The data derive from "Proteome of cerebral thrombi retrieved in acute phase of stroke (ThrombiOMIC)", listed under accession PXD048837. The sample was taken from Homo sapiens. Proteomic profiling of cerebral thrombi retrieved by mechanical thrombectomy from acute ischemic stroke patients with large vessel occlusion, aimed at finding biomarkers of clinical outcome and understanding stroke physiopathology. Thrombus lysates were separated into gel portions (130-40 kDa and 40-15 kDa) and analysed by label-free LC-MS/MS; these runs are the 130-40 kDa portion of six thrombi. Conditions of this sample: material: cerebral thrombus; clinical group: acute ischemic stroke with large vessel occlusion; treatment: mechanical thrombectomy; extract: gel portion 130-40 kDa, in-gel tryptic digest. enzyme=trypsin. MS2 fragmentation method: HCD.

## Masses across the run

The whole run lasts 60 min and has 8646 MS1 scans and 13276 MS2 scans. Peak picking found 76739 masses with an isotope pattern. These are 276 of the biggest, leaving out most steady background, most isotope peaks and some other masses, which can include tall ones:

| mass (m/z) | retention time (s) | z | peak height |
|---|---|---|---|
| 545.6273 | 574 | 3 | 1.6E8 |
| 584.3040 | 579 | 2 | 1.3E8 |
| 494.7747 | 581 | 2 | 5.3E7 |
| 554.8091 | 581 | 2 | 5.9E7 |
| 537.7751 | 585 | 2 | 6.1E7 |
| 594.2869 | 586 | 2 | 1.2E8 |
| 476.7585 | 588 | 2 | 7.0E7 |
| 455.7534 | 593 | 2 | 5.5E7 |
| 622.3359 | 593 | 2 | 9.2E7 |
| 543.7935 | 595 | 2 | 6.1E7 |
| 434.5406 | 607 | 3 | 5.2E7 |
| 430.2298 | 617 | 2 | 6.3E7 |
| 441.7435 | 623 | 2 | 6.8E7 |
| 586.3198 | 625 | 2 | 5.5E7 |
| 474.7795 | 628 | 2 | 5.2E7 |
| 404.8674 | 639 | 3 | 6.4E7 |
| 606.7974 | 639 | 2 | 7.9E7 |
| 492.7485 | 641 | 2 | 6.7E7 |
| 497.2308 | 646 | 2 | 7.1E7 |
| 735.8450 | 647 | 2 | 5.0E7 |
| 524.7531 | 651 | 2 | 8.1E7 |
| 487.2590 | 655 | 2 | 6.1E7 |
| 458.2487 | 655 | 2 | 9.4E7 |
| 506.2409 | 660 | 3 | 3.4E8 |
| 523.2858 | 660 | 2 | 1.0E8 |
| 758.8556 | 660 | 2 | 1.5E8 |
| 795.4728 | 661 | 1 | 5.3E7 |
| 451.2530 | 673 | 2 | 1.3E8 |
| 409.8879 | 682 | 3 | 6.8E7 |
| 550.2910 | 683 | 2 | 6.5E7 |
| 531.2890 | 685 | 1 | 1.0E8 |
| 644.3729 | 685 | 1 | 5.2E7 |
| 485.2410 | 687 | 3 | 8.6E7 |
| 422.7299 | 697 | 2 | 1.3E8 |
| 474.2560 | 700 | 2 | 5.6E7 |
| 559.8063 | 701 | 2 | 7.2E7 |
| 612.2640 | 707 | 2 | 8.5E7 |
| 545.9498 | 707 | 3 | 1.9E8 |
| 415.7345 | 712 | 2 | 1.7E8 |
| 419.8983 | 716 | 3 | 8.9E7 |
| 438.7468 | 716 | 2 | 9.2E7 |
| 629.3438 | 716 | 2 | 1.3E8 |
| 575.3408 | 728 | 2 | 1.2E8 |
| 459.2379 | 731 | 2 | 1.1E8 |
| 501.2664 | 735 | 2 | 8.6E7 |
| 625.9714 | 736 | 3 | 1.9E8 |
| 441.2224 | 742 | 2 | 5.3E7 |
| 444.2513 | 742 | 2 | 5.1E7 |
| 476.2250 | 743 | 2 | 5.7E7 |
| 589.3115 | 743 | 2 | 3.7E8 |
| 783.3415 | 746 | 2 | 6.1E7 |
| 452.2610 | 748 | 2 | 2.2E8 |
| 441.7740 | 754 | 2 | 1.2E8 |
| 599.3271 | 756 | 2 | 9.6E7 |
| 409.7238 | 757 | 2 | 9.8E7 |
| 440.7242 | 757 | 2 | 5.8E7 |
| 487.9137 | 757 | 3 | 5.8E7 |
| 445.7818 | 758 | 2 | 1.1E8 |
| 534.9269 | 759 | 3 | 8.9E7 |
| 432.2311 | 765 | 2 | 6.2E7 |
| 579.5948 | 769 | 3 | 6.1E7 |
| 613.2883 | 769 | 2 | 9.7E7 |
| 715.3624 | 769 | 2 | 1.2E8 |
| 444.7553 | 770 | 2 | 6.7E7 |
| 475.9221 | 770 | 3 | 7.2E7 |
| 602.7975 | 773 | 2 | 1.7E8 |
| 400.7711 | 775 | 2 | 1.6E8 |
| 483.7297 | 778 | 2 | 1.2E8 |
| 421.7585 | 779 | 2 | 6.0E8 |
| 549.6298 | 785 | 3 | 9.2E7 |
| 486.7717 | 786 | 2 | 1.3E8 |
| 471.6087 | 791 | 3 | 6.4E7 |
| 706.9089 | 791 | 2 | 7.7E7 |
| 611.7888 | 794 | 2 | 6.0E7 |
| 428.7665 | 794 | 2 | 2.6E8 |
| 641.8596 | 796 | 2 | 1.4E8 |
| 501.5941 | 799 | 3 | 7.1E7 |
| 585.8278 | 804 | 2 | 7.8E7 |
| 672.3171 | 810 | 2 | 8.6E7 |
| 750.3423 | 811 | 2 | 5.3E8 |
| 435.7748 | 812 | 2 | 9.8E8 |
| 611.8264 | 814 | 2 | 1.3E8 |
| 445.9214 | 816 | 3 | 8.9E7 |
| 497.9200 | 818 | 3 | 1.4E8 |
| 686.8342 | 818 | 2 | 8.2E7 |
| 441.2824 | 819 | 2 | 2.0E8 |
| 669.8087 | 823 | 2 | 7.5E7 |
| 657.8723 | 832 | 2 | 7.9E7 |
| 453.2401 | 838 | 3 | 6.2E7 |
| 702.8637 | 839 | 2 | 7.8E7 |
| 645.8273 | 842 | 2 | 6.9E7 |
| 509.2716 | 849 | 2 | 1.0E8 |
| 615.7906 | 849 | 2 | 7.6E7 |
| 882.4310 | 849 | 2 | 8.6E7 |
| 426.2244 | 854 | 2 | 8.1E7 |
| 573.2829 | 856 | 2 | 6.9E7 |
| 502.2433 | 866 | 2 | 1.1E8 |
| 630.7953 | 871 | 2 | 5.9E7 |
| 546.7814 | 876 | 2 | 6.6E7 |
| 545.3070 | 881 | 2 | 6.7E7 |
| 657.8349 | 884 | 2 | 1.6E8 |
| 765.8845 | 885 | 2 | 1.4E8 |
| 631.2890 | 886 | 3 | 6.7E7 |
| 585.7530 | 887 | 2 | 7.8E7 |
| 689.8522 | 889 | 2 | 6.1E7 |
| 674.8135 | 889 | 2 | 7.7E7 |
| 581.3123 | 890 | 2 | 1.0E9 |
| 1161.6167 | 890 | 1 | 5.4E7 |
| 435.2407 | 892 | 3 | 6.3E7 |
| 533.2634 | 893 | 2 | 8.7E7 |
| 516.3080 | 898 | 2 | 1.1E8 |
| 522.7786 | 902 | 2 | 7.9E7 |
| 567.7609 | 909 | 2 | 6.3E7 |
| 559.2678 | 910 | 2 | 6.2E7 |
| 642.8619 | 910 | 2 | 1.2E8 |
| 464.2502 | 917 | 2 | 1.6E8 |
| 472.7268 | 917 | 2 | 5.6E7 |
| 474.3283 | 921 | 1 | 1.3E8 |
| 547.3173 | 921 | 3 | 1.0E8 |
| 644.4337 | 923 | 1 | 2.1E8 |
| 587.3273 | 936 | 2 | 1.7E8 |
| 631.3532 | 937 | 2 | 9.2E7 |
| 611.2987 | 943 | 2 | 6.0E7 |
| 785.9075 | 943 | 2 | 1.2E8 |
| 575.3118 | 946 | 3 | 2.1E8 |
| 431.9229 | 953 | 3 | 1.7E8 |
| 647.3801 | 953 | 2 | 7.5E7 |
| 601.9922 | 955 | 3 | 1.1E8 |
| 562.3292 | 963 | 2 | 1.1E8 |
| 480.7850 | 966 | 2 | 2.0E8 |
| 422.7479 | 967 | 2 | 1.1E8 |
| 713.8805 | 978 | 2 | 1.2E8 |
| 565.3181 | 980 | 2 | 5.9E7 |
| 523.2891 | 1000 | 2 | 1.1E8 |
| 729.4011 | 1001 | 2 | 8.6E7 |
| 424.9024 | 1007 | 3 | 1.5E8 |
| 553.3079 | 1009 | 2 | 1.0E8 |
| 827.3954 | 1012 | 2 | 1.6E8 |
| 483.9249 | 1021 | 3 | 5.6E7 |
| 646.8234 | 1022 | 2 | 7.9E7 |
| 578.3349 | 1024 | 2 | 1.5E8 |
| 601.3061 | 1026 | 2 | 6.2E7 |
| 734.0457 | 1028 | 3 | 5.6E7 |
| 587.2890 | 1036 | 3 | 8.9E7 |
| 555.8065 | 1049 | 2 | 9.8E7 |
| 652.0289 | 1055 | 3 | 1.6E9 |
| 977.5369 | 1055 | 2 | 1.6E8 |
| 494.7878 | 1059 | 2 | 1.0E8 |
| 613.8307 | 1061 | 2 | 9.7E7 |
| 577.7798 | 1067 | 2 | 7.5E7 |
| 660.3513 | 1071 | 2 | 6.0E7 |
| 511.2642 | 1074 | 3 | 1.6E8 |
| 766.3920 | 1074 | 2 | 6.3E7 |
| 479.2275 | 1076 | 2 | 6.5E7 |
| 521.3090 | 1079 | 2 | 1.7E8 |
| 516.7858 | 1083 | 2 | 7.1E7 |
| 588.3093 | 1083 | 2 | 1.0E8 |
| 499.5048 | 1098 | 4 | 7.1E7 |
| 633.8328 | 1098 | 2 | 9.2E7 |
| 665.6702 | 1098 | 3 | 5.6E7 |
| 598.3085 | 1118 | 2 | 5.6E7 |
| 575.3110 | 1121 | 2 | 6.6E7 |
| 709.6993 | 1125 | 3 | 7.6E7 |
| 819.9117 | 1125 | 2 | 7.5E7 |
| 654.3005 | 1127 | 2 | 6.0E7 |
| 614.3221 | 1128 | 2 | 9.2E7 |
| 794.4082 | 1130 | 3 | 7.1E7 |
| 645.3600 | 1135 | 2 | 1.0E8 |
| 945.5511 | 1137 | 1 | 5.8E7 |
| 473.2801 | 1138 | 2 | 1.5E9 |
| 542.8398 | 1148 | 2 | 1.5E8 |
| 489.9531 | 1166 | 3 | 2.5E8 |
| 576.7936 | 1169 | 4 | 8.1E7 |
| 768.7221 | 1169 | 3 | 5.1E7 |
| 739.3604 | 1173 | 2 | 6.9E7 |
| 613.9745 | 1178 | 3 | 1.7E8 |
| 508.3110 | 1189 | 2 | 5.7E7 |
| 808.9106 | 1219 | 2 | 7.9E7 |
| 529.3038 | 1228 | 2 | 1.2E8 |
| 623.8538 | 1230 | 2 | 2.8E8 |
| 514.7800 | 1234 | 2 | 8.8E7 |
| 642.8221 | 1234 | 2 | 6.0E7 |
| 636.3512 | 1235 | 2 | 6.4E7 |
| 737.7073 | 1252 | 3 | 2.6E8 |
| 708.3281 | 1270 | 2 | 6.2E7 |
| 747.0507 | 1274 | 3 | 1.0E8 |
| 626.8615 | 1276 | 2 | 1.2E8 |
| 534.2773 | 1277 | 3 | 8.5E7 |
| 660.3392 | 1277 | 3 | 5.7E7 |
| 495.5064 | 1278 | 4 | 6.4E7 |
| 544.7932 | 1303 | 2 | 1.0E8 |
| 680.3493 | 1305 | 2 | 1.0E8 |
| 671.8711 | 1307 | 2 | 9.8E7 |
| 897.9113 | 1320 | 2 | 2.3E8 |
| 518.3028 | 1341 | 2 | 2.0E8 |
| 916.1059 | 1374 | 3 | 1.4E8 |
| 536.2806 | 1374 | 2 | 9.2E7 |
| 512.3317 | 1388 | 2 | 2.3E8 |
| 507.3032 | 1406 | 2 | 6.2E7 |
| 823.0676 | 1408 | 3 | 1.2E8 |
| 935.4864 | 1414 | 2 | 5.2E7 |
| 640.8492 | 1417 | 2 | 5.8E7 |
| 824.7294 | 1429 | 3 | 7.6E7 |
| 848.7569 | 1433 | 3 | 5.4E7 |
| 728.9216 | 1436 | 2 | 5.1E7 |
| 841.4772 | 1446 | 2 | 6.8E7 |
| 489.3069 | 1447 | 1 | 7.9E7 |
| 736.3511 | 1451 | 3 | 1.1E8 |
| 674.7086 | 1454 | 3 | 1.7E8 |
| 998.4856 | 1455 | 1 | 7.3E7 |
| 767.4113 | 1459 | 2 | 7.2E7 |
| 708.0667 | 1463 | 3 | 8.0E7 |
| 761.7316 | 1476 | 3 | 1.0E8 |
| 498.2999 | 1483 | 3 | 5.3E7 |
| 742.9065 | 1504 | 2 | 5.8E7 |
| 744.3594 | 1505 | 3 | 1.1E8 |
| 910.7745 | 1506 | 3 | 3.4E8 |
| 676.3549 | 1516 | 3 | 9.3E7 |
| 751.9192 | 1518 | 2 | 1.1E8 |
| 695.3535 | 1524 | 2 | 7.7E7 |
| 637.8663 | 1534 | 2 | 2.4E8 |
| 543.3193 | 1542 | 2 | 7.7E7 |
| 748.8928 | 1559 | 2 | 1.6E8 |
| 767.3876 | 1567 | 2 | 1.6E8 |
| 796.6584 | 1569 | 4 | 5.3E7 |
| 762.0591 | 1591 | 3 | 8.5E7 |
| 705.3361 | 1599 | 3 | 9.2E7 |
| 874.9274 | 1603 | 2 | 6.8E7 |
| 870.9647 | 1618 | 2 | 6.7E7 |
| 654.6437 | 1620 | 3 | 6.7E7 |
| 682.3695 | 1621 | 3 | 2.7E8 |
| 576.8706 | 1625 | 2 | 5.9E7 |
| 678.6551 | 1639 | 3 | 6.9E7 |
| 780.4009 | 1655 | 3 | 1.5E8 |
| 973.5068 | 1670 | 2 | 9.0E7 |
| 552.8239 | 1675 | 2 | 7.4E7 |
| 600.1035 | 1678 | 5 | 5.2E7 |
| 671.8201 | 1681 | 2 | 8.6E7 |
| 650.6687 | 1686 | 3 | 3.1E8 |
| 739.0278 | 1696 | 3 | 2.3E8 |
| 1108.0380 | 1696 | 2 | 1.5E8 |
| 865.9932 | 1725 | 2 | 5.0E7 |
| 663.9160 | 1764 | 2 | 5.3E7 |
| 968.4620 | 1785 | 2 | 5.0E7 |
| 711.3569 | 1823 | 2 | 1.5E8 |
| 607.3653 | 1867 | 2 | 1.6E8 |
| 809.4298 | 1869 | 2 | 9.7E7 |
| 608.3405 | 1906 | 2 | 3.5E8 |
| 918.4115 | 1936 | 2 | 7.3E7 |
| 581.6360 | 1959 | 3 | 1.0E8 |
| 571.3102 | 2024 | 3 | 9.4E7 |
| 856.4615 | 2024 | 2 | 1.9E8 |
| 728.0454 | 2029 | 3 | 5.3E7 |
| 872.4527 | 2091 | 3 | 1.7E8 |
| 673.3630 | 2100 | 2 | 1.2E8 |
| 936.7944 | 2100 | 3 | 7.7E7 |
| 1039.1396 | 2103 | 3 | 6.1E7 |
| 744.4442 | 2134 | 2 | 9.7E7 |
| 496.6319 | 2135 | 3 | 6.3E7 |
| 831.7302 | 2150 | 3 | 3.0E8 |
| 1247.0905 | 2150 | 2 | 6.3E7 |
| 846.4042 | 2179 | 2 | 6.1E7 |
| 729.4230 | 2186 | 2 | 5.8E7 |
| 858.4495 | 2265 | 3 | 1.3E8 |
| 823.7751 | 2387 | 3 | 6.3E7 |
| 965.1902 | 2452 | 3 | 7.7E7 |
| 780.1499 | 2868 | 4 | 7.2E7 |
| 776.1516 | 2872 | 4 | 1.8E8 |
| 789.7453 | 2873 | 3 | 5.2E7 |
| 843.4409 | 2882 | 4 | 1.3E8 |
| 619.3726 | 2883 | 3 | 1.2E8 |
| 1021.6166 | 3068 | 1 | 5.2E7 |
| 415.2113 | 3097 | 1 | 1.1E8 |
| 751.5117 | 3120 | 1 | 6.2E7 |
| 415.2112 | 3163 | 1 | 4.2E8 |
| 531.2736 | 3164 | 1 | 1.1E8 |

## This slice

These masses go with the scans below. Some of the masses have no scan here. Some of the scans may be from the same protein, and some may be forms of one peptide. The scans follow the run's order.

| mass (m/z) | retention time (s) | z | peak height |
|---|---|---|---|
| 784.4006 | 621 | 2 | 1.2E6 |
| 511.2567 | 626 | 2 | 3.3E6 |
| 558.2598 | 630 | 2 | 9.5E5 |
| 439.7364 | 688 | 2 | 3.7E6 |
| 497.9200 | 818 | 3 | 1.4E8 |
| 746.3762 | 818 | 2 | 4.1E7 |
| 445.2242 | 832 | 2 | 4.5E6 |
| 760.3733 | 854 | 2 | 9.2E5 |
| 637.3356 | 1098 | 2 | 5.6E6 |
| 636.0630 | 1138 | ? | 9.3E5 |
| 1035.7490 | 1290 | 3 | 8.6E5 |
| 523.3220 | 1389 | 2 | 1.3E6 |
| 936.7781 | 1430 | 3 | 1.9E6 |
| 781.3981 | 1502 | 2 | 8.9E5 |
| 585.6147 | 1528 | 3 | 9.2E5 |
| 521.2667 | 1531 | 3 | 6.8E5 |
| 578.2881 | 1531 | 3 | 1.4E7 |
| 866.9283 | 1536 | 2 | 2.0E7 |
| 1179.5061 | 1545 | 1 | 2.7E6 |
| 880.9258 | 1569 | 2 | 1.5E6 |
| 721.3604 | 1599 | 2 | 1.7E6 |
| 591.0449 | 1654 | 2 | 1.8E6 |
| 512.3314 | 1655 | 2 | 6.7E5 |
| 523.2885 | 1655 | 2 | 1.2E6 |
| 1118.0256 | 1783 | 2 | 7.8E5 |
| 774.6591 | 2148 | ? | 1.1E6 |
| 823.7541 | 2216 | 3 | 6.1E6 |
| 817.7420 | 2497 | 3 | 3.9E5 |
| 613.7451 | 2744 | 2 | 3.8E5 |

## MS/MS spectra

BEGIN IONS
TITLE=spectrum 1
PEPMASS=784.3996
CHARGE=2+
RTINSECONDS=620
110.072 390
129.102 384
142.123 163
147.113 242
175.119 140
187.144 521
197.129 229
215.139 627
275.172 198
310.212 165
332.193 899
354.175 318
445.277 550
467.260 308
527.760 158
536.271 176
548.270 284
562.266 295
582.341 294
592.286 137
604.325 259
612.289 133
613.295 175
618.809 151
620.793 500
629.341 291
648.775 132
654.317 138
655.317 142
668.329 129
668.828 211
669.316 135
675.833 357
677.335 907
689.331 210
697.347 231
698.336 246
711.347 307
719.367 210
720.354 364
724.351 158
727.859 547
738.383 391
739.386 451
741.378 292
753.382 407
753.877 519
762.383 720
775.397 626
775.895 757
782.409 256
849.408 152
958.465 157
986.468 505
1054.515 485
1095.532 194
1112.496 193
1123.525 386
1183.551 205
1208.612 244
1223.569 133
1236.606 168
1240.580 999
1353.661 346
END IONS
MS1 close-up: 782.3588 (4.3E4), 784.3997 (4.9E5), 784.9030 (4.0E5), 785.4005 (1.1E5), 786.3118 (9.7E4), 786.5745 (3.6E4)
Call: LTIGEGQQHHLGGAK with a sodium ion in place of a proton (+21.982 Da) (unlocalised) - high, 90%
Protein: Fibrinogen gamma chain (FGG, P02679)
Labelled peaks:
1240.580	y12
677.335	y13²⁺
332.193	y4
775.895	parent-NH3²⁺
215.139	b2
775.397	parent-H2O²⁺
445.277	y5
727.859	y14²⁺
187.144	a2
986.468	b9
620.793	y12²⁺
110.072	H immonium
1123.525	b10
129.102	y1-H2O
675.833	b13²⁺
1353.661	y13
711.347	b14²⁺
562.266	b10²⁺
582.341	y6
1208.612	a11
147.113	y1
197.129	b2-H2O
668.828	y13-NH3²⁺
1183.551	y11
275.172	y3
1095.532	a10
536.271	b5
1236.606	b11
310.212	b3-H2O
958.465	a9
849.408	b8
618.809	b11²⁺
592.286	y11²⁺
668.329	y13-H2O²⁺

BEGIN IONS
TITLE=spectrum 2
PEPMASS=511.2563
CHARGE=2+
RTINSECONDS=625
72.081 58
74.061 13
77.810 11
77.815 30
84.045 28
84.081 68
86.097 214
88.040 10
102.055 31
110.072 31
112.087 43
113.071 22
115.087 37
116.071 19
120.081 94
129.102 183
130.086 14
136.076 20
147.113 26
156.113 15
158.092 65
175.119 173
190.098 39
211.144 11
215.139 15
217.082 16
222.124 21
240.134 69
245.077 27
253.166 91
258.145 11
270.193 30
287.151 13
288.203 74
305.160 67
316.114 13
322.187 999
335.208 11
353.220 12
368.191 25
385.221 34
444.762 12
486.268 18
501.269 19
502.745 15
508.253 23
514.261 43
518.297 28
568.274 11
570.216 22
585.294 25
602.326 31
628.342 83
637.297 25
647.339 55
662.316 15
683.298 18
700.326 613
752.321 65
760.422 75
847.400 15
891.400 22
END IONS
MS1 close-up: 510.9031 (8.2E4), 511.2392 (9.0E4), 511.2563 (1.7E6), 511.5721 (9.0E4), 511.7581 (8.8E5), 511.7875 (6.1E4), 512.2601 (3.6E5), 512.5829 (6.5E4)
Call: LRDEADFR - very high, 99%
Protein: Integrin alpha-IIb (ITGA2B, P08514)
Labelled peaks:
322.187	y2
700.326	b6
86.097	L/I immonium
175.119	y1
120.081	F immonium
253.166	b2-NH3
305.160	y2-NH3
158.092	y1-NH3
752.321	y6
514.261	b4
112.087	R-NH3 immonium
385.221	b3
102.055	E immonium
270.193	b2
84.045	E-H2O immonium
245.077	internal-DE
637.297	y5
585.294	b5
368.191	b3-NH3
508.253	y4
891.400	y7-NH3
683.298	b6-NH3
486.268	a4
217.082	internal-DE-CO
847.400	b7
502.745	parent-NH3²⁺
316.114	internal-DEA
568.274	b5-NH3
88.040	D immonium

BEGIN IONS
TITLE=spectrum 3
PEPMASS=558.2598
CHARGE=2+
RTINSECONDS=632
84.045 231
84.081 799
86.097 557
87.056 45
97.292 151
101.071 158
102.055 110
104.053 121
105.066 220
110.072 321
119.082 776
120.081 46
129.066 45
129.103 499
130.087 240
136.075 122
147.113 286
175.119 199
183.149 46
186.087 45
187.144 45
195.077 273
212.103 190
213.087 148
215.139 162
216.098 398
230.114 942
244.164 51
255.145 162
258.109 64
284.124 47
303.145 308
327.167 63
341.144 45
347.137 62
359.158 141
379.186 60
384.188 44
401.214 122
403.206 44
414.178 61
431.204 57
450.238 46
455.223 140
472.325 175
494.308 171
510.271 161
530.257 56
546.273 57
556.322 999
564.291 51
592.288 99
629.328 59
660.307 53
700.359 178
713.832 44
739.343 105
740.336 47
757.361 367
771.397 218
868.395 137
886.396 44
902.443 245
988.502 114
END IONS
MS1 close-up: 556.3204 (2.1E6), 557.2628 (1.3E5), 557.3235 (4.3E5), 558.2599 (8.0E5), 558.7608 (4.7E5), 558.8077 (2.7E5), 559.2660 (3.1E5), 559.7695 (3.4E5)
Call: TQEPTQQHF - very high, 99%
Protein: Myeloblastin (PRTN3, P24158)
Labelled peaks:
230.114	b2
757.361	y6
110.072	H immonium
303.145	y2
84.045	E-H2O immonium
212.103	b2-H2O
101.071	Q immonium
213.087	b2-NH3
359.158	b3
455.223	internal-PTQQ
868.395	y7-H2O
102.055	E immonium
739.343	y6-H2O
592.288	internal-PTQQH
327.167	internal-PTQ
414.178	y3-NH3
379.186	y6²⁺
431.204	y3
660.307	y5
740.336	y6-NH3
120.081	F immonium
341.144	b3-H2O
886.396	y7

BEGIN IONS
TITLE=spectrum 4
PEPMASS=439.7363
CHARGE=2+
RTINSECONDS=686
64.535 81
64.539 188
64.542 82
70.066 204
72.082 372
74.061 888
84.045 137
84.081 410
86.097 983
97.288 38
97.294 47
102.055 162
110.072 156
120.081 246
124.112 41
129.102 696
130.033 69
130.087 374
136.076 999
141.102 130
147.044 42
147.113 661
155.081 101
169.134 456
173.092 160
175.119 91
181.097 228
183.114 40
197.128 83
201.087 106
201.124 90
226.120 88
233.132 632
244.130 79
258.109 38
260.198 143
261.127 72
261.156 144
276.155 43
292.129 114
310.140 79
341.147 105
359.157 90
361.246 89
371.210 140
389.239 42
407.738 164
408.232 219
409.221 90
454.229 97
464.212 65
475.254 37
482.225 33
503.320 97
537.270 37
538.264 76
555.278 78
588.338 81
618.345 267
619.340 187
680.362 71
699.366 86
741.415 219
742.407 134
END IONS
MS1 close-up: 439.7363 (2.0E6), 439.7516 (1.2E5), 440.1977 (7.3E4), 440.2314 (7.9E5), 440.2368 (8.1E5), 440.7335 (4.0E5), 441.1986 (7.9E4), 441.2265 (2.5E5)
Call: M(ox)IDAATLK - very high, 99%
Protein: Fibrinogen gamma chain (FGG, P02679) (or a close relative)
Labelled peaks:
86.097	L/I immonium
74.061	T immonium
129.102	y1-H2O
147.113	y1
233.132	a2
84.081	K-NH3 immonium
130.087	y1-NH3
618.345	y6
407.738	parent-CH4SO²⁺
260.198	y2
503.320	y5
454.229	b5-CH4SO
359.157	internal-DAAT
361.246	y3
226.120	internal-AAT-H2O
197.128	b2-CH4SO
244.130	internal-AAT
555.278	b6-CH4SO
261.127	b2
258.109	internal-DAA

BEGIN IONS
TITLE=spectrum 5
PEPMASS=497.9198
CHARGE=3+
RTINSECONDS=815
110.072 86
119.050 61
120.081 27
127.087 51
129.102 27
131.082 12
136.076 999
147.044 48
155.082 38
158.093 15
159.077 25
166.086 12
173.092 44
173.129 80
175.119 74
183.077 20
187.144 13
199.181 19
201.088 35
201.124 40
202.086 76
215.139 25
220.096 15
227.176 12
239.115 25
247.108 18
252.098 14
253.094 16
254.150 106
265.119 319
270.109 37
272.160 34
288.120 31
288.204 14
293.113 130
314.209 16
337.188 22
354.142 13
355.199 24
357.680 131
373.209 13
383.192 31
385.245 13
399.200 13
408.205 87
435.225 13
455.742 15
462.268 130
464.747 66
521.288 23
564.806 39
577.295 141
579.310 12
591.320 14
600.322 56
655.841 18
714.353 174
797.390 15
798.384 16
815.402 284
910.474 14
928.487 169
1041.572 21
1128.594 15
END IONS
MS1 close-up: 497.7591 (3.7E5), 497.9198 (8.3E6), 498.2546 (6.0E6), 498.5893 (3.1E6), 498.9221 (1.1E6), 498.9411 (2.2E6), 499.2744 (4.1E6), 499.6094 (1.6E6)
Call: YEASILTHDSSIR - very high, 99%
Protein: Fibrinogen gamma chain (FGG, P02679)
Labelled peaks:
136.076	Y immonium
265.119	a2
815.402	y7
714.353	y6
928.487	y8
577.295	y5
357.680	y6²⁺
293.113	b2
462.268	y4
254.150	internal-ASI-H2O
408.205	y7²⁺
110.072	H immonium
173.129	internal-SI-CO
175.119	y1
464.747	y8²⁺
600.322	y11²⁺
173.092	internal-EA-CO
201.124	internal-SI
564.806	y10²⁺
270.109	internal-EAS-H2O
201.088	internal-EA
272.160	internal-ASI
288.120	internal-EAS
215.139	internal-LT
239.115	internal-TH
159.077	internal-AS
521.288	y9²⁺
1041.572	y9
183.077	internal-EA-H2O
199.181	internal-IL-CO
655.841	y12-H2O²⁺
253.094	internal-HD
314.209	internal-SIL
797.390	y7-H2O
455.742	y8-H2O²⁺
158.093	y1-NH3
1128.594	y10
591.320	y11-H2O²⁺
910.474	y8-H2O
288.204	y2
399.200	y7-H2O²⁺
187.144	internal-LT-CO
385.245	internal-ASIL
354.142	internal-THD
131.082	internal-AS-CO
227.176	internal-IL

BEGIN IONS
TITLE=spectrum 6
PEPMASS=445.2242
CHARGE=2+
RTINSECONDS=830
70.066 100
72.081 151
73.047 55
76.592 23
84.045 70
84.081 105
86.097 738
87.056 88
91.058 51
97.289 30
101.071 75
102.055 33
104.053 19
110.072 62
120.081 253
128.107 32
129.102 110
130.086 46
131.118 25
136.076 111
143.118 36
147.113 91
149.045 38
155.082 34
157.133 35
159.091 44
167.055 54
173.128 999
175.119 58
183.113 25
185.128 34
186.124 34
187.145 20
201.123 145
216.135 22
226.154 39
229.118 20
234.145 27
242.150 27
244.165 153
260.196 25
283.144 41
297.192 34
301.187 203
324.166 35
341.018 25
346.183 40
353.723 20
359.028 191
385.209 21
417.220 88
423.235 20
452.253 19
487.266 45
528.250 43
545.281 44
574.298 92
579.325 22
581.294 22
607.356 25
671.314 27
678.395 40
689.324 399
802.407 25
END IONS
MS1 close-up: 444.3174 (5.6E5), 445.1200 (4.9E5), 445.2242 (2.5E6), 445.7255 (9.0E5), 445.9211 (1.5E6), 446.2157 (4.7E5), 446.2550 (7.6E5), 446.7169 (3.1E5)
Call: SLDSWGPK - very high, 99%
Protein: Integrin alpha-IIb (ITGA2B, P08514)
Labelled peaks:
173.128	a2
86.097	L/I immonium
689.324	y6
301.187	y3
244.165	y2
201.123	b2
129.102	y1-H2O
84.081	K-NH3 immonium
70.066	P immonium
574.298	y5
147.113	y1
130.086	y1-NH3
487.266	y4
159.091	W immonium
226.154	y2-H2O
155.082	internal-GP
671.314	y6-H2O
802.407	y7
183.113	b2-H2O
229.118	internal-LD

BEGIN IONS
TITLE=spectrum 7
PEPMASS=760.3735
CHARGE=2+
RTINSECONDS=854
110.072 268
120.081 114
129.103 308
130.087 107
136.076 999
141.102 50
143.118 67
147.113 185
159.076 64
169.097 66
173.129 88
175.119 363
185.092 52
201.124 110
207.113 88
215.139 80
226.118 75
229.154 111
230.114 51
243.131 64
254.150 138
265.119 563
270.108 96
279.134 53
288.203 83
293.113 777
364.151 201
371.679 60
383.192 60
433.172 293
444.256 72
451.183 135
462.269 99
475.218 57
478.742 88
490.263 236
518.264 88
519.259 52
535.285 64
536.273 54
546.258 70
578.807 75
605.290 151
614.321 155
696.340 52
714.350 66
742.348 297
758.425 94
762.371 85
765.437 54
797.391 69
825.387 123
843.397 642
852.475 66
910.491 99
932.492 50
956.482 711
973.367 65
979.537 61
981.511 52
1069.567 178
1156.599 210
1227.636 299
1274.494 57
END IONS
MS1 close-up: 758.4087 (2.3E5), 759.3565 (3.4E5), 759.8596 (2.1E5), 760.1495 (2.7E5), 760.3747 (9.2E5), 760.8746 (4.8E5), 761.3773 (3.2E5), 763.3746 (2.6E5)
Call: YEASILTHDS(fo)SIR - low, 45%; else YEASILTHDSS(fo)IR - low, 45%
Too few site-determining ions to place the modification firmly.
Protein: Fibrinogen gamma chain (FGG, P02679)
Labelled peaks (top candidate):
136.076	Y immonium
293.113	b2
956.482	y8
843.397	y7
265.119	a2
175.119	y1
1227.636	y11
742.348	y6
433.172	b4-H2O
110.072	H immonium
490.263	y4
1156.599	y10
364.151	b3
1069.567	y9
614.321	y11²⁺
605.290	y5
451.183	b4
825.387	y7-H2O
201.124	internal-SI
173.129	internal-SI-CO
478.742	y8²⁺
288.203	y2
215.139	internal-LT
578.807	y10²⁺
546.258	b5-H2O
159.076	internal-AS
535.285	y9²⁺
371.679	y6²⁺

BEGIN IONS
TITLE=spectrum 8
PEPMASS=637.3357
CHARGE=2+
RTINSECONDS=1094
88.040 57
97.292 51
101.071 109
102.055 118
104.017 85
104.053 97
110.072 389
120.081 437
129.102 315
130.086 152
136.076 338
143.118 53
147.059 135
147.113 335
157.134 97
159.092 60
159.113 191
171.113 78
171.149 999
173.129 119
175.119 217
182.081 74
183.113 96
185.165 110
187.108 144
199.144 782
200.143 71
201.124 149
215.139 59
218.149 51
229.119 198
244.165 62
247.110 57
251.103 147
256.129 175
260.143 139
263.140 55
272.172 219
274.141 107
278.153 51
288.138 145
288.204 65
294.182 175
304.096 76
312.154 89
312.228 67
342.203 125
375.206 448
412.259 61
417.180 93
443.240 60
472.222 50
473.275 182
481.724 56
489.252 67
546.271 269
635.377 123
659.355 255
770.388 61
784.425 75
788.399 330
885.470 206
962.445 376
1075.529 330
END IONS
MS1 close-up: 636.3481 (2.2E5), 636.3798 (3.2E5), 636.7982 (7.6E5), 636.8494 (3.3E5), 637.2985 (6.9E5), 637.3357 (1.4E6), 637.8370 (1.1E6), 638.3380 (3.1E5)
Call: VVLC(pam)ELGNPMK - very high, 99%
Protein: Integrin alpha-IIb (ITGA2B, P08514)
Labelled peaks:
171.149	a2
199.144	b2
375.206	y3
962.445	y8
147.113	y1
1075.529	y9
788.399	y7
129.102	y1-H2O
546.271	y5
659.355	y6
130.086	y1-NH3
288.138	internal-LC(pam)
260.143	y2-H2O
102.055	E immonium
104.053	M immonium
417.180	internal-LC(pam)E
171.113	internal-LG
304.096	internal-C(pam)E
312.228	b3
489.252	y4
770.388	y7-H2O
481.724	y8²⁺
143.118	internal-LG-CO
278.153	y2
472.222	y4-NH3

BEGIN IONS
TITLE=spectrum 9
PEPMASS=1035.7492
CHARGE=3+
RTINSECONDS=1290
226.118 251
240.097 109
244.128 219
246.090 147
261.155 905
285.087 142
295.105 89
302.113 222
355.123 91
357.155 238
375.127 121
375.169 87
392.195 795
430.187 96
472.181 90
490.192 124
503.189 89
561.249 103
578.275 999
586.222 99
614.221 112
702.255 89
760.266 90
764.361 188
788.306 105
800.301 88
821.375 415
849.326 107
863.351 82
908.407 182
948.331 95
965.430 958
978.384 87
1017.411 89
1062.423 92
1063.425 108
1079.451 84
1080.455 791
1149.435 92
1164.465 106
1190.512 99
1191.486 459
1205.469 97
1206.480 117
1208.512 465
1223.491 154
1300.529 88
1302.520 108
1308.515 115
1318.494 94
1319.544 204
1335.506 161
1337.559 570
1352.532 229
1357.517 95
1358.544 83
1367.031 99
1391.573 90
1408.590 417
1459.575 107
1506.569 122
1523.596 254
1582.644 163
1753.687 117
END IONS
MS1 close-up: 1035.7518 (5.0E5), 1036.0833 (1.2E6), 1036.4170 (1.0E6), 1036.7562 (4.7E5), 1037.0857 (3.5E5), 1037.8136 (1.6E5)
Call: STWDNDNDKFEGNC(pam)AEQDGSGWWMNK - very high, 99%
Protein: Fibrinogen gamma chain (FGG, P02679)
Labelled peaks:
578.275	y4
965.430	y8
261.155	y2
392.195	y3
1080.455	y9
1337.559	y11
1208.512	y10
1191.486	y10-NH3
1408.590	y12
821.375	y6
1523.596	b13
357.155	b3-H2O
1352.532	b11
302.113	internal-WD
244.128	y2-NH3
1319.544	y11-H2O
764.361	y5
908.407	y7
1582.644	y13
1335.506	b11-NH3
1223.491	b10
246.090	internal-C(pam)A
490.192	b4
1506.569	b13-NH3
1206.480	b10-NH3
1753.687	y15
1308.515	y22²⁺
1063.425	y9-NH3
849.326	b14²⁺
561.249	y4-NH3
586.222	b5-H2O
1190.512	y10-H2O
1205.469	b10-H2O
430.187	internal-GWW
1357.517	b23²⁺
948.331	b8
472.181	b4-H2O
503.189	internal-C(pam)AEQ
375.169	b3
1079.451	y18²⁺

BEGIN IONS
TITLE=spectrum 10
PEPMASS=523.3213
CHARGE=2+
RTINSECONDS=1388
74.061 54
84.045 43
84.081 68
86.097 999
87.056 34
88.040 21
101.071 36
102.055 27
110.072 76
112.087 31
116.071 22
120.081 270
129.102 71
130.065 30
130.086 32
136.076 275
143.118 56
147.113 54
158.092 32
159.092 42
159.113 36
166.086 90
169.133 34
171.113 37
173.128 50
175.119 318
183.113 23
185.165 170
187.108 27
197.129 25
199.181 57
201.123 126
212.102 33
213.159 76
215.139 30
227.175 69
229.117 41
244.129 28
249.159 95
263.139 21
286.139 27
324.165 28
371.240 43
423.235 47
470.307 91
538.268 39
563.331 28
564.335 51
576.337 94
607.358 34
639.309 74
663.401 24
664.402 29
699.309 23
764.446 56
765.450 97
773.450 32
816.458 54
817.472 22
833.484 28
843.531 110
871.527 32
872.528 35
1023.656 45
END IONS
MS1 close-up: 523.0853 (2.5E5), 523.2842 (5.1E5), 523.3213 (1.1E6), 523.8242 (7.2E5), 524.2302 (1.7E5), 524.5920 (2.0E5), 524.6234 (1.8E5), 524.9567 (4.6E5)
Call: IVLLDVPVR plus a sodium ion in place of a proton (+21.982 Da), site not determined - high, 90%
Protein: Integrin alpha-IIb (ITGA2B, P08514)
Labelled peaks:
86.097	L/I immonium
175.119	y1
185.165	a2
843.531	a8
576.337	b5
470.307	y4
213.159	b2
227.175	internal-LL
199.181	internal-LL-CO
816.458	y7-NH3
371.240	y3
872.528	b8+i
169.133	internal-VP-CO
871.527	b8
158.092	y1-NH3
112.087	R-NH3 immonium
833.484	y7
197.129	internal-VP

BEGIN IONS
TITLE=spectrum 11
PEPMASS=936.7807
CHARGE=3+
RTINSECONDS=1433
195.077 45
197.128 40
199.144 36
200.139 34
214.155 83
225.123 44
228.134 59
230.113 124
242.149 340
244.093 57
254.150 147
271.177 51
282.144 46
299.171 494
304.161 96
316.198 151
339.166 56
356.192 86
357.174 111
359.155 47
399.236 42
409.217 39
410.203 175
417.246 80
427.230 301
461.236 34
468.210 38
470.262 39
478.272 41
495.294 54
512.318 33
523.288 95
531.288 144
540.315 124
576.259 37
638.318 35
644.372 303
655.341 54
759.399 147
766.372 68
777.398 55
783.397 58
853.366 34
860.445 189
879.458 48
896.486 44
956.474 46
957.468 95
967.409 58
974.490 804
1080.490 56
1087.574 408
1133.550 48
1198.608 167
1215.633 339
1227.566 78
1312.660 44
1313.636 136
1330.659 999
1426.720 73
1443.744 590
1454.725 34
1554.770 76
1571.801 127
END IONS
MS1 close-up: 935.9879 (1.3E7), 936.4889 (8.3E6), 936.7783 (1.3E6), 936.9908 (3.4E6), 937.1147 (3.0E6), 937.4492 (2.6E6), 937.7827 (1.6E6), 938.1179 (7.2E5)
Call: TQEPTQQHFSVAQVFLNNYDAENK - high, 90%
Protein: Myeloblastin (PRTN3, P24158)
Labelled peaks:
230.113	b2
1227.566	y10
967.409	y8
1080.490	y9
359.155	b3
576.259	y5
853.366	y7
461.236	y4
Probable second peptide in the scan: ANLQIDQINTDLNLER, charge 2, m/z 935.49; its peaks: b3 299.171, y2 304.161, y3 417.246, b4 427.230, y4 531.288, b5 540.315, y5 644.372, b6 655.341, y6 759.399, b7 783.397, y7 860.445, b8 896.486, y8 974.490, y9 1087.574, y10 1215.633, y11 1330.659, y12 1443.744, y13 1571.801

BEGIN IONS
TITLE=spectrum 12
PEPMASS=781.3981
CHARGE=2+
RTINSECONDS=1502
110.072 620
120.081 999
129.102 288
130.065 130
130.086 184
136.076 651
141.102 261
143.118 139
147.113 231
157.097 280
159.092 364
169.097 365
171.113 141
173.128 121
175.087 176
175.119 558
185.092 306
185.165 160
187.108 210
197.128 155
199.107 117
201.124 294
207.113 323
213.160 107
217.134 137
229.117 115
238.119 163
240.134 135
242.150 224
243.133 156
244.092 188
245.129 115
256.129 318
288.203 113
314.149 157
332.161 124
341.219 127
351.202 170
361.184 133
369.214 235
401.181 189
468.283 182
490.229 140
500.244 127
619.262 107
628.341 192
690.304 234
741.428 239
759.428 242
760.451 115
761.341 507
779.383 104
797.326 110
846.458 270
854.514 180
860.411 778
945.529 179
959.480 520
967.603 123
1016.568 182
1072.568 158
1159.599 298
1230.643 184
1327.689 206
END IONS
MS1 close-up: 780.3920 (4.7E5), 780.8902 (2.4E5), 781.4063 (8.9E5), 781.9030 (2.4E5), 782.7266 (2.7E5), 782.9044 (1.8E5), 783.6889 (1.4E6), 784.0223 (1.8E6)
Call: SFPASLVVAAEEGER - very high, 99%
Protein: Integrin alpha-IIb (ITGA2B, P08514)
Labelled peaks:
120.081	F immonium
860.411	y8
175.119	y1
959.480	y9
761.341	y7
207.113	a2
256.129	internal-PAS
1159.599	y11
369.214	internal-PASL
690.304	y6
242.150	internal-VAA
1327.689	y13
1230.643	y12
468.283	internal-PASLV
238.119	internal-PAS-H2O
1072.568	b11
314.149	b3-H2O
490.229	b5
361.184	y3
341.219	internal-VVAA
332.161	b3
619.262	y5

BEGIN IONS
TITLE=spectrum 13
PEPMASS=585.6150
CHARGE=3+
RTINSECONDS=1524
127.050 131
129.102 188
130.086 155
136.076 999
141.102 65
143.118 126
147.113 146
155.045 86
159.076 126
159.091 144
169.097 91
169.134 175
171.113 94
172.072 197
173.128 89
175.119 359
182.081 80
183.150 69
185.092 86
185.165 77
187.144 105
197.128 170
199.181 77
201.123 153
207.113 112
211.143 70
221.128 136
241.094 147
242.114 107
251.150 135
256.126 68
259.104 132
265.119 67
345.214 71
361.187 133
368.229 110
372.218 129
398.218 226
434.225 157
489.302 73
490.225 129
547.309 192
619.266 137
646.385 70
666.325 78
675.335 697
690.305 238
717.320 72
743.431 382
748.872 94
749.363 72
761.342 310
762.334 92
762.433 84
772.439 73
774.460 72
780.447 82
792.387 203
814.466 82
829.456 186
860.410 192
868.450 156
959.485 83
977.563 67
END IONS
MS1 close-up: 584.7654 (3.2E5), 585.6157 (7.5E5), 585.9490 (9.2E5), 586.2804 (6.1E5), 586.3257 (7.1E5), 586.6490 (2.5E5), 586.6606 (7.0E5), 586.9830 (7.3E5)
Call: unidentified

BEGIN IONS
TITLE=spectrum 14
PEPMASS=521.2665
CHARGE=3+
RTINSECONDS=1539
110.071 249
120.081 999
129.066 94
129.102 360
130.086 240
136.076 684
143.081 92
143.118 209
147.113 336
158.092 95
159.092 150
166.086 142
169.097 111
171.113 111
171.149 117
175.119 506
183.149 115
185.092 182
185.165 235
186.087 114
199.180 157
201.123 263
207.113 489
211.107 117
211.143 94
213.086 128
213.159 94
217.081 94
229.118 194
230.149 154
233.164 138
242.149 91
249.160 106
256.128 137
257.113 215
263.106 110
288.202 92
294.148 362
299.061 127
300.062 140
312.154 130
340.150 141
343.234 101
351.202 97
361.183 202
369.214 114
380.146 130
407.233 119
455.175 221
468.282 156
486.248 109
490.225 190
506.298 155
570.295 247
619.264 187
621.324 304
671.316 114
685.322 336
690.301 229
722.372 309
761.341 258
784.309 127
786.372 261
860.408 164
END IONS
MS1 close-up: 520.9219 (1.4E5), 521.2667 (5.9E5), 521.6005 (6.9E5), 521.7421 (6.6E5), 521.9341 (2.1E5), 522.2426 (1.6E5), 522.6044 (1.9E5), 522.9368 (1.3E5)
Same neutral mass as scan 12, in a different charge state. Shared peaks include that scan's b5, y1, y3, y5, y6, y7 and y8.
Call: SFPASLVVAAEEGER - very high, 99%
Protein: Integrin alpha-IIb (ITGA2B, P08514)
Labelled peaks:
120.081	F immonium
175.119	y1
207.113	a2
761.341	y7
690.301	y6
361.183	y3
490.225	b5
619.264	y5
860.408	y8
468.282	internal-PASLV
256.128	internal-PAS
369.214	internal-PASL
158.092	y1-NH3
242.149	internal-VAA

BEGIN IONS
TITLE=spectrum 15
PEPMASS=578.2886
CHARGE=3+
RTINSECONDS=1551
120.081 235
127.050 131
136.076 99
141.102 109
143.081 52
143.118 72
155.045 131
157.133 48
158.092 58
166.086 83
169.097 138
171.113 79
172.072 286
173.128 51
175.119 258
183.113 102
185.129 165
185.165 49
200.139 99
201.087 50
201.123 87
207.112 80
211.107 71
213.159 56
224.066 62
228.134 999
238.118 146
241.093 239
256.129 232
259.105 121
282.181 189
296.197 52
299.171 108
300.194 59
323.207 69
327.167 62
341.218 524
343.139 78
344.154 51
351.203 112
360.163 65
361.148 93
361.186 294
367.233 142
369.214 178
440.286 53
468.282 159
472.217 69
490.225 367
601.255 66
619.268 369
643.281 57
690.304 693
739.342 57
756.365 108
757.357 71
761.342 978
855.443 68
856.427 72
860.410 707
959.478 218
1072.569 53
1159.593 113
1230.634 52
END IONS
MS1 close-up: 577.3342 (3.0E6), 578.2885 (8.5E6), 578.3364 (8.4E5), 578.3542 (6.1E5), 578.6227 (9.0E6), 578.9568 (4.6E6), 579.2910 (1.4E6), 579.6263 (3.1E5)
Against scan 12, the neutral mass is about 171.06 Da heavier. Recurring here: that scan's y3, y5, y6, y7, y8, y9, y11 and y12.
Call: GNSFPASLVVAAEEGER - very high, 99%
Protein: Integrin alpha-IIb (ITGA2B, P08514)
Labelled peaks:
761.342	y7
860.410	y8
690.304	y6
341.218	internal-VVAA
619.268	y5
490.225	y4
361.186	y3
172.072	b2
175.119	y1
241.093	b3-H2O
120.081	F immonium
256.129	internal-PAS
959.478	y9
282.181	internal-SLV-H2O
369.214	internal-PASL
468.282	internal-PASLV
238.118	internal-PAS-H2O
169.097	internal-PA
155.045	b2-NH3
259.105	b3
1159.593	y11
141.102	internal-PA-CO
756.365	b8-H2O
183.113	internal-SL-H2O
201.123	internal-SL
171.113	internal-VA
143.118	internal-VA-CO
856.427	b9-NH3
757.357	b8-NH3
472.217	y4-H2O
855.443	b9-H2O
601.255	y5-H2O
300.194	internal-SLV
158.092	y1-NH3
643.281	b7-H2O
213.159	internal-LV
1072.569	y10
1230.634	y12
143.081	internal-AA
344.154	y3-NH3
173.128	internal-SL-CO
201.087	internal-AE
185.165	internal-LV-CO

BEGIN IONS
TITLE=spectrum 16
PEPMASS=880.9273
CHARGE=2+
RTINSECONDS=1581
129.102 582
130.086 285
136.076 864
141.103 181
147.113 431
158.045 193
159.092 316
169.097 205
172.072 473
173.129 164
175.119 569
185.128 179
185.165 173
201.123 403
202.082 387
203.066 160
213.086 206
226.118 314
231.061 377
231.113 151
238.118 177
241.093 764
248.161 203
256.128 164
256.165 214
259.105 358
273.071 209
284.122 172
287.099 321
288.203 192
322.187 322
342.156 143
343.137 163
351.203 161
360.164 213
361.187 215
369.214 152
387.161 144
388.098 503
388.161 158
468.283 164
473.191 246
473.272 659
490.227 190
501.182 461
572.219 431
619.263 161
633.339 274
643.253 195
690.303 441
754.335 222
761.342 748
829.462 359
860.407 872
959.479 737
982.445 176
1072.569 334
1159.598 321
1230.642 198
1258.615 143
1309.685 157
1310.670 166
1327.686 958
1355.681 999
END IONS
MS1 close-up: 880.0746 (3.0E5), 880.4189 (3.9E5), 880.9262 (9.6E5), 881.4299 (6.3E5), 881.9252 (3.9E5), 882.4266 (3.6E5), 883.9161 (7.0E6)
Call: no confident match

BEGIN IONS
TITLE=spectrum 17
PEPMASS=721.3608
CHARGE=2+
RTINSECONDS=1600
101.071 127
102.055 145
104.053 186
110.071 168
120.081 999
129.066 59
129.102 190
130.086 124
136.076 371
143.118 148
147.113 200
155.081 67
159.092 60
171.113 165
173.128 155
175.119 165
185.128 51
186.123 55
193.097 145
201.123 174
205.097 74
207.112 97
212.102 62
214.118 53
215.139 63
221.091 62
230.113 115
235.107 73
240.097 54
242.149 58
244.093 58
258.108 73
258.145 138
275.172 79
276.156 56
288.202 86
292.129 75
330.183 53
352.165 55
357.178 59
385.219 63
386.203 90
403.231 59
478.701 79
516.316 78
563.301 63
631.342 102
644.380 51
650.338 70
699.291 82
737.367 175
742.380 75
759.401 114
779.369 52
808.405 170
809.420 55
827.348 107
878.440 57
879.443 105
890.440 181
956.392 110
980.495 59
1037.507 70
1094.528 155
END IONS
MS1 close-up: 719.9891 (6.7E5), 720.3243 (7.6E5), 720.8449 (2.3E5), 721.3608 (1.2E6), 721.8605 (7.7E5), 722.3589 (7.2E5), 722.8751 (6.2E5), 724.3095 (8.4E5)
Call: LSFGFMQDLQQK - very high, 99%
Protein: Macrosialin (CD68, P34810)
Labelled peaks:
120.081	F immonium
147.113	y1
129.102	y1-H2O
104.053	M immonium
890.440	y7
201.123	b2
1094.528	y9
173.128	a2
258.145	y2-NH3
101.071	Q immonium
130.086	y1-NH3
759.401	y6
631.342	y5
207.112	internal-SF-CO
386.203	y3-NH3
275.172	y2
516.316	y4
742.380	y6-NH3
292.129	internal-SFG
205.097	internal-FG
235.107	internal-SF
1037.507	y8
385.219	y3-H2O
403.231	y3
357.178	internal-QDL
242.149	internal-LQ
244.093	internal-QD
352.165	internal-FGF
330.183	b3-H2O

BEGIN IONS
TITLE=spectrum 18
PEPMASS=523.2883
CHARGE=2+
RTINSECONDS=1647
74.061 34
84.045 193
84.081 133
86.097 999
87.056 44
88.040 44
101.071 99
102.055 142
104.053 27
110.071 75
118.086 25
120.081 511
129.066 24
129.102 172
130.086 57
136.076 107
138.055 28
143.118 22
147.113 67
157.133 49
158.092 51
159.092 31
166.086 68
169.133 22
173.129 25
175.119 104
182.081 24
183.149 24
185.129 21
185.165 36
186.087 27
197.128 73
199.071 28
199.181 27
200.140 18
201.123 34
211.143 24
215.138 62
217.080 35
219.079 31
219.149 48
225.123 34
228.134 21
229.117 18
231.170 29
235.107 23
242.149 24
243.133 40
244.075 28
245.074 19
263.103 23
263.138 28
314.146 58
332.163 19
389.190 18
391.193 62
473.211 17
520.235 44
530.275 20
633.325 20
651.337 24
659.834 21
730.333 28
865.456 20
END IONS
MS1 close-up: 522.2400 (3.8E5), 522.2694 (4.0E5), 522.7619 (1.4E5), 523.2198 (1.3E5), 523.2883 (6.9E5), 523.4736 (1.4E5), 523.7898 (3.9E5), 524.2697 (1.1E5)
Call: unassigned

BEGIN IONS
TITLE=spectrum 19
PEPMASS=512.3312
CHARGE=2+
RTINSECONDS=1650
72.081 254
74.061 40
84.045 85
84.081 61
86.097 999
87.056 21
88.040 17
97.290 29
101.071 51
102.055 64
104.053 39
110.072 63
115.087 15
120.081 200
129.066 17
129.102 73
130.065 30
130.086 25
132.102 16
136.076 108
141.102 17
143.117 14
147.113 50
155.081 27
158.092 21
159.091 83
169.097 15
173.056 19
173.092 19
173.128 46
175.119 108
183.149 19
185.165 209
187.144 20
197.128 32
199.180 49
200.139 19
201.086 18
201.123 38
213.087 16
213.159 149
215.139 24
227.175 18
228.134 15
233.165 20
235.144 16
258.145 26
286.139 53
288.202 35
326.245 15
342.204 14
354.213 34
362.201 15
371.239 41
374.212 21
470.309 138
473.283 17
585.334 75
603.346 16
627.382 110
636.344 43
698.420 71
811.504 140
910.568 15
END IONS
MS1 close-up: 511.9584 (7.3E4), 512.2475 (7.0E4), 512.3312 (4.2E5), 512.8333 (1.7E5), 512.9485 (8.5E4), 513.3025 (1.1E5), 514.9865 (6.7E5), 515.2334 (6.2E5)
Against scan 10, the neutral mass is about 21.98 Da lighter. The peaks in common include scan 10's b2, y1, y3 and y4. Moved by the same mass: that scan's y7 to 811.504.
Call: IVLLDVPVR - very high, 99%
Protein: Integrin alpha-IIb (ITGA2B, P08514)
Labelled peaks:
86.097	L/I immonium
72.081	V immonium
185.165	a2
213.159	b2
811.504	y7
470.309	y4
175.119	y1
585.334	y5
698.420	y6
199.180	internal-LL-CO
371.239	y3
354.213	y3-NH3
197.128	internal-VP
158.092	y1-NH3
227.175	internal-LL
88.040	D immonium
326.245	b3
910.568	y8
342.204	internal-LLD

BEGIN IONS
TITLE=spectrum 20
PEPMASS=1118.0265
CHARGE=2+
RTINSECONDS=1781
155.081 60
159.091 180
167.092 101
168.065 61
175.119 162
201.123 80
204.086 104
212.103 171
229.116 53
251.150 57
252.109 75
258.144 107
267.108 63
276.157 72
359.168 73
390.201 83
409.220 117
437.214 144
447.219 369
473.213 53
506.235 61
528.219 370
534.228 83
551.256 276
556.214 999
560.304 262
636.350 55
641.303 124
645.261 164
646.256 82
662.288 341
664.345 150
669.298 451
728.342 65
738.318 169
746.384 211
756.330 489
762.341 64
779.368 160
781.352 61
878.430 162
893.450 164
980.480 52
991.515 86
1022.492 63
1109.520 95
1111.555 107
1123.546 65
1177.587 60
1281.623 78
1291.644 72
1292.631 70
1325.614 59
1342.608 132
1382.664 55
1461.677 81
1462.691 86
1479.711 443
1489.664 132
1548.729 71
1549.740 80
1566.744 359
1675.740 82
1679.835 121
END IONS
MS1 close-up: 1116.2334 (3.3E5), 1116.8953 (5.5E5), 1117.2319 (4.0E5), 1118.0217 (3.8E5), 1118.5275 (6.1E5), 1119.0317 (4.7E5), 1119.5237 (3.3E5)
Call: (fo)-EGFGHLSPTGTTEFWLGNEK - high, 85%
Protein: Fibrinogen gamma chain (FGG, P02679)
Labelled peaks:
556.214	b5
756.330	b7
669.298	b6
1479.711	y13
528.219	a5
447.219	y4
1566.744	y14
560.304	y5
746.384	y6
159.091	W immonium
738.318	b7-H2O
893.450	y7
1489.664	b14
1342.608	b13
641.303	y11²⁺
1679.835	y15
258.144	y2-H2O
1109.520	parent-NH3²⁺
1462.691	y13-NH3
390.201	y3
1675.740	b15
201.123	internal-LS
1549.740	y14-NH3
1281.623	y11
276.157	y2
1548.729	y14-H2O
1123.546	y9
1022.492	y8
506.235	b10²⁺
251.150	internal-HL
1382.664	y12

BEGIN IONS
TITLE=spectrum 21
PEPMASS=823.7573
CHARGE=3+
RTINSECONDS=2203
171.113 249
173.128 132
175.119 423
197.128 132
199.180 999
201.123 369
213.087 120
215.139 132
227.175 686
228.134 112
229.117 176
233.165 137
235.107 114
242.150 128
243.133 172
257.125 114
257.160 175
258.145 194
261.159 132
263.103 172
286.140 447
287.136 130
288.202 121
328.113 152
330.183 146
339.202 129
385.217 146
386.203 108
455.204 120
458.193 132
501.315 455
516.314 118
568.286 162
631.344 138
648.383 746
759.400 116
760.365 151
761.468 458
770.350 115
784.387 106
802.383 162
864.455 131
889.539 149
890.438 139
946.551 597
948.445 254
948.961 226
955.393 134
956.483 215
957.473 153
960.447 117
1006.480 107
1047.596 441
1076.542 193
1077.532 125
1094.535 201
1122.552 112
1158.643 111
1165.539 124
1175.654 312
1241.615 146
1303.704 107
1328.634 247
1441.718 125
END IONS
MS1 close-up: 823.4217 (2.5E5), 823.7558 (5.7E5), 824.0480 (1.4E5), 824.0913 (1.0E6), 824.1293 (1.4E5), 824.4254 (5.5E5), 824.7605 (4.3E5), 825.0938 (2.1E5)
Relative to scan 17, the neutral mass is about 1027.54 Da heavier. Shared peaks include scan 17's y4, y5, y6, y7 and y9.
Call: LLLSFPYGHLSFGFMQDLQQK - very high, 99%
Protein: Macrosialin (CD68, P34810)
Labelled peaks:
199.180	a2
227.175	b2
948.445	y16²⁺
1328.634	y11
1094.535	y9
258.145	y2-NH3
257.160	y2-H2O
568.286	internal-PYGHL
1241.615	y10
385.217	y3-H2O
890.438	y7
631.344	y5
1441.718	y12
455.204	internal-PYGH
516.314	y4
759.400	y6
386.203	y3-NH3

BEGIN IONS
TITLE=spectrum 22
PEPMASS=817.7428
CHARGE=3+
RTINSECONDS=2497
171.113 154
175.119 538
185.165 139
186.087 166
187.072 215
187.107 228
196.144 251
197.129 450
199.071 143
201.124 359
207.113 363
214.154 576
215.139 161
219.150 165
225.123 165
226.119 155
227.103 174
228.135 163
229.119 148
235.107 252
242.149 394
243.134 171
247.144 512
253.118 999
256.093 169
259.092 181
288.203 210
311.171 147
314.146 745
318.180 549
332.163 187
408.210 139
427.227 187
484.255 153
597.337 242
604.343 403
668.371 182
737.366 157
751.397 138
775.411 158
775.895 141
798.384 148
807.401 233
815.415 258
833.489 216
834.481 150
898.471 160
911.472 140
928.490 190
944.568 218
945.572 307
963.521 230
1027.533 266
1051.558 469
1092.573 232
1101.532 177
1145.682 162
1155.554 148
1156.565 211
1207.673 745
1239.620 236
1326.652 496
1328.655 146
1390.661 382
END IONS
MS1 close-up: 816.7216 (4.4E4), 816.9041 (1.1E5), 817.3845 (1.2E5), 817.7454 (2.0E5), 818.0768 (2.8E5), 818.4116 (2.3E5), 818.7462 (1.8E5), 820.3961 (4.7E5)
Call: NAQIGIAM(ox)LVSVGNLEEAGESVSF - high, 90%
Protein: Integrin alpha-IIb (ITGA2B, P08514)
Labelled peaks:
253.118	y2
314.146	b3
242.149	internal-GIA
815.415	b8
235.107	y2-H2O
597.337	b6
928.490	b9
427.227	b4
332.163	internal-IAM(ox)
668.371	b7
186.087	b2
484.255	b5
798.384	b8-NH3
911.472	b9-NH3

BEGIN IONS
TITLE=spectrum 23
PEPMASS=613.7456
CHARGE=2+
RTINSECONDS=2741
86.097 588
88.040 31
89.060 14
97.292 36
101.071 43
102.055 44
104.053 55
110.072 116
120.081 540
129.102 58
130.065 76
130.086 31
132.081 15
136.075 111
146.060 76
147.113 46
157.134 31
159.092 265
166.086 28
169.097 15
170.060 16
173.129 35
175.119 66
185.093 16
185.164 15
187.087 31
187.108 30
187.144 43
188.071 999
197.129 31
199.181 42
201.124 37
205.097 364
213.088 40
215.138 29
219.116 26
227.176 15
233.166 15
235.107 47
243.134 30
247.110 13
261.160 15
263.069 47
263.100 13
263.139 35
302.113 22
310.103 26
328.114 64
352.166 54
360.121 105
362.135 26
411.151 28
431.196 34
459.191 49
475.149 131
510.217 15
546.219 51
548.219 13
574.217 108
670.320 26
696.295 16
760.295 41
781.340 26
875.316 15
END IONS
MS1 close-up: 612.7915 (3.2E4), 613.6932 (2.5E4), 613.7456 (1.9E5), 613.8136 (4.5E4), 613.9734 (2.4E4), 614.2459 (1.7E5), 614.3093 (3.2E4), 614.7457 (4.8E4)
Call: not identified

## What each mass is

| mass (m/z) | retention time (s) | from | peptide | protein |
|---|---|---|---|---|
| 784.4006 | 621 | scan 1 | LTIGEGQQHHLGGAK and a sodium ion in place of a proton (+21.982 Da), position not fixed by the fragments | FGG |
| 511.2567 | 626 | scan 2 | LRDEADFR | ITGA2B |
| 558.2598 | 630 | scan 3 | TQEPTQQHF | PRTN3 |
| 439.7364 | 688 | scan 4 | M(ox)IDAATLK | FGG (or a close relative) |
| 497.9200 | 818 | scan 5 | YEASILTHDSSIR | FGG |
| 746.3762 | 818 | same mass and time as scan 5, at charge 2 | YEASILTHDSSIR | FGG |
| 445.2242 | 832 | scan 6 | SLDSWGPK | ITGA2B |
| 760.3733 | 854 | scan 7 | YEASILTHDS(fo)SIR (site uncertain) | FGG |
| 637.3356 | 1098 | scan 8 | VVLC(pam)ELGNPMK | ITGA2B |
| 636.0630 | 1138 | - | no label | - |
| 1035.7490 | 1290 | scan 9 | STWDNDNDKFEGNC(pam)AEQDGSGWWMNK | FGG |
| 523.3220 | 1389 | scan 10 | IVLLDVPVR with a sodium ion in place of a proton (+21.982 Da); the site is not settled | ITGA2B |
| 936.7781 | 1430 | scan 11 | TQEPTQQHFSVAQVFLNNYDAENK | PRTN3 |
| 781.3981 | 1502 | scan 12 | SFPASLVVAAEEGER | ITGA2B |
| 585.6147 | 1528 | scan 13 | no label | - |
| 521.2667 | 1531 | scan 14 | SFPASLVVAAEEGER | ITGA2B |
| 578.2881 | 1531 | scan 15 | GNSFPASLVVAAEEGER | ITGA2B |
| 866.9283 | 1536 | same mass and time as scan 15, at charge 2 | GNSFPASLVVAAEEGER | ITGA2B |
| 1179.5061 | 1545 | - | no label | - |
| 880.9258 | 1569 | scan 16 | no label | - |
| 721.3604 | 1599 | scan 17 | LSFGFMQDLQQK | CD68 |
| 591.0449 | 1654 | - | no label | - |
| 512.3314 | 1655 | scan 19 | IVLLDVPVR | ITGA2B |
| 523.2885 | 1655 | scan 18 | no label | - |
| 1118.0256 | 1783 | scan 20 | (fo)-EGFGHLSPTGTTEFWLGNEK | FGG |
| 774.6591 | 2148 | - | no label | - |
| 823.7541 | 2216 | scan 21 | LLLSFPYGHLSFGFMQDLQQK | CD68 |
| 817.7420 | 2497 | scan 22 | NAQIGIAM(ox)LVSVGNLEEAGESVSF | ITGA2B |
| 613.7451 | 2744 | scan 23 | no label | - |

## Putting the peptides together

- Scans 1, 4, 5, 7, 9 and 20: 5 peptides of Fibrinogen gamma chain (FGG, P02679). These scans cover residues 104-111, 122-134, 239-258, 339-364 and 418-432 of its 453 residues. 1 of the peptides could also come from a close relative.
- Scans 2, 6, 8, 10, 12, 14, 15, 19 and 22: 7 peptides of Integrin alpha-IIb (ITGA2B, P08514). These scans cover residues 583-590, 715-725, 727-750, 766-774, 783-799 and 803-810 of its 1039 residues.
- Scans 3 and 11: 2 peptides of Myeloblastin (PRTN3, P24158). These scans cover residues 92-115 of its 256 residues.
- Scans 17 and 21: 2 peptides of Macrosialin (CD68, P34810). These scans cover residues 214-234 of its 354 residues.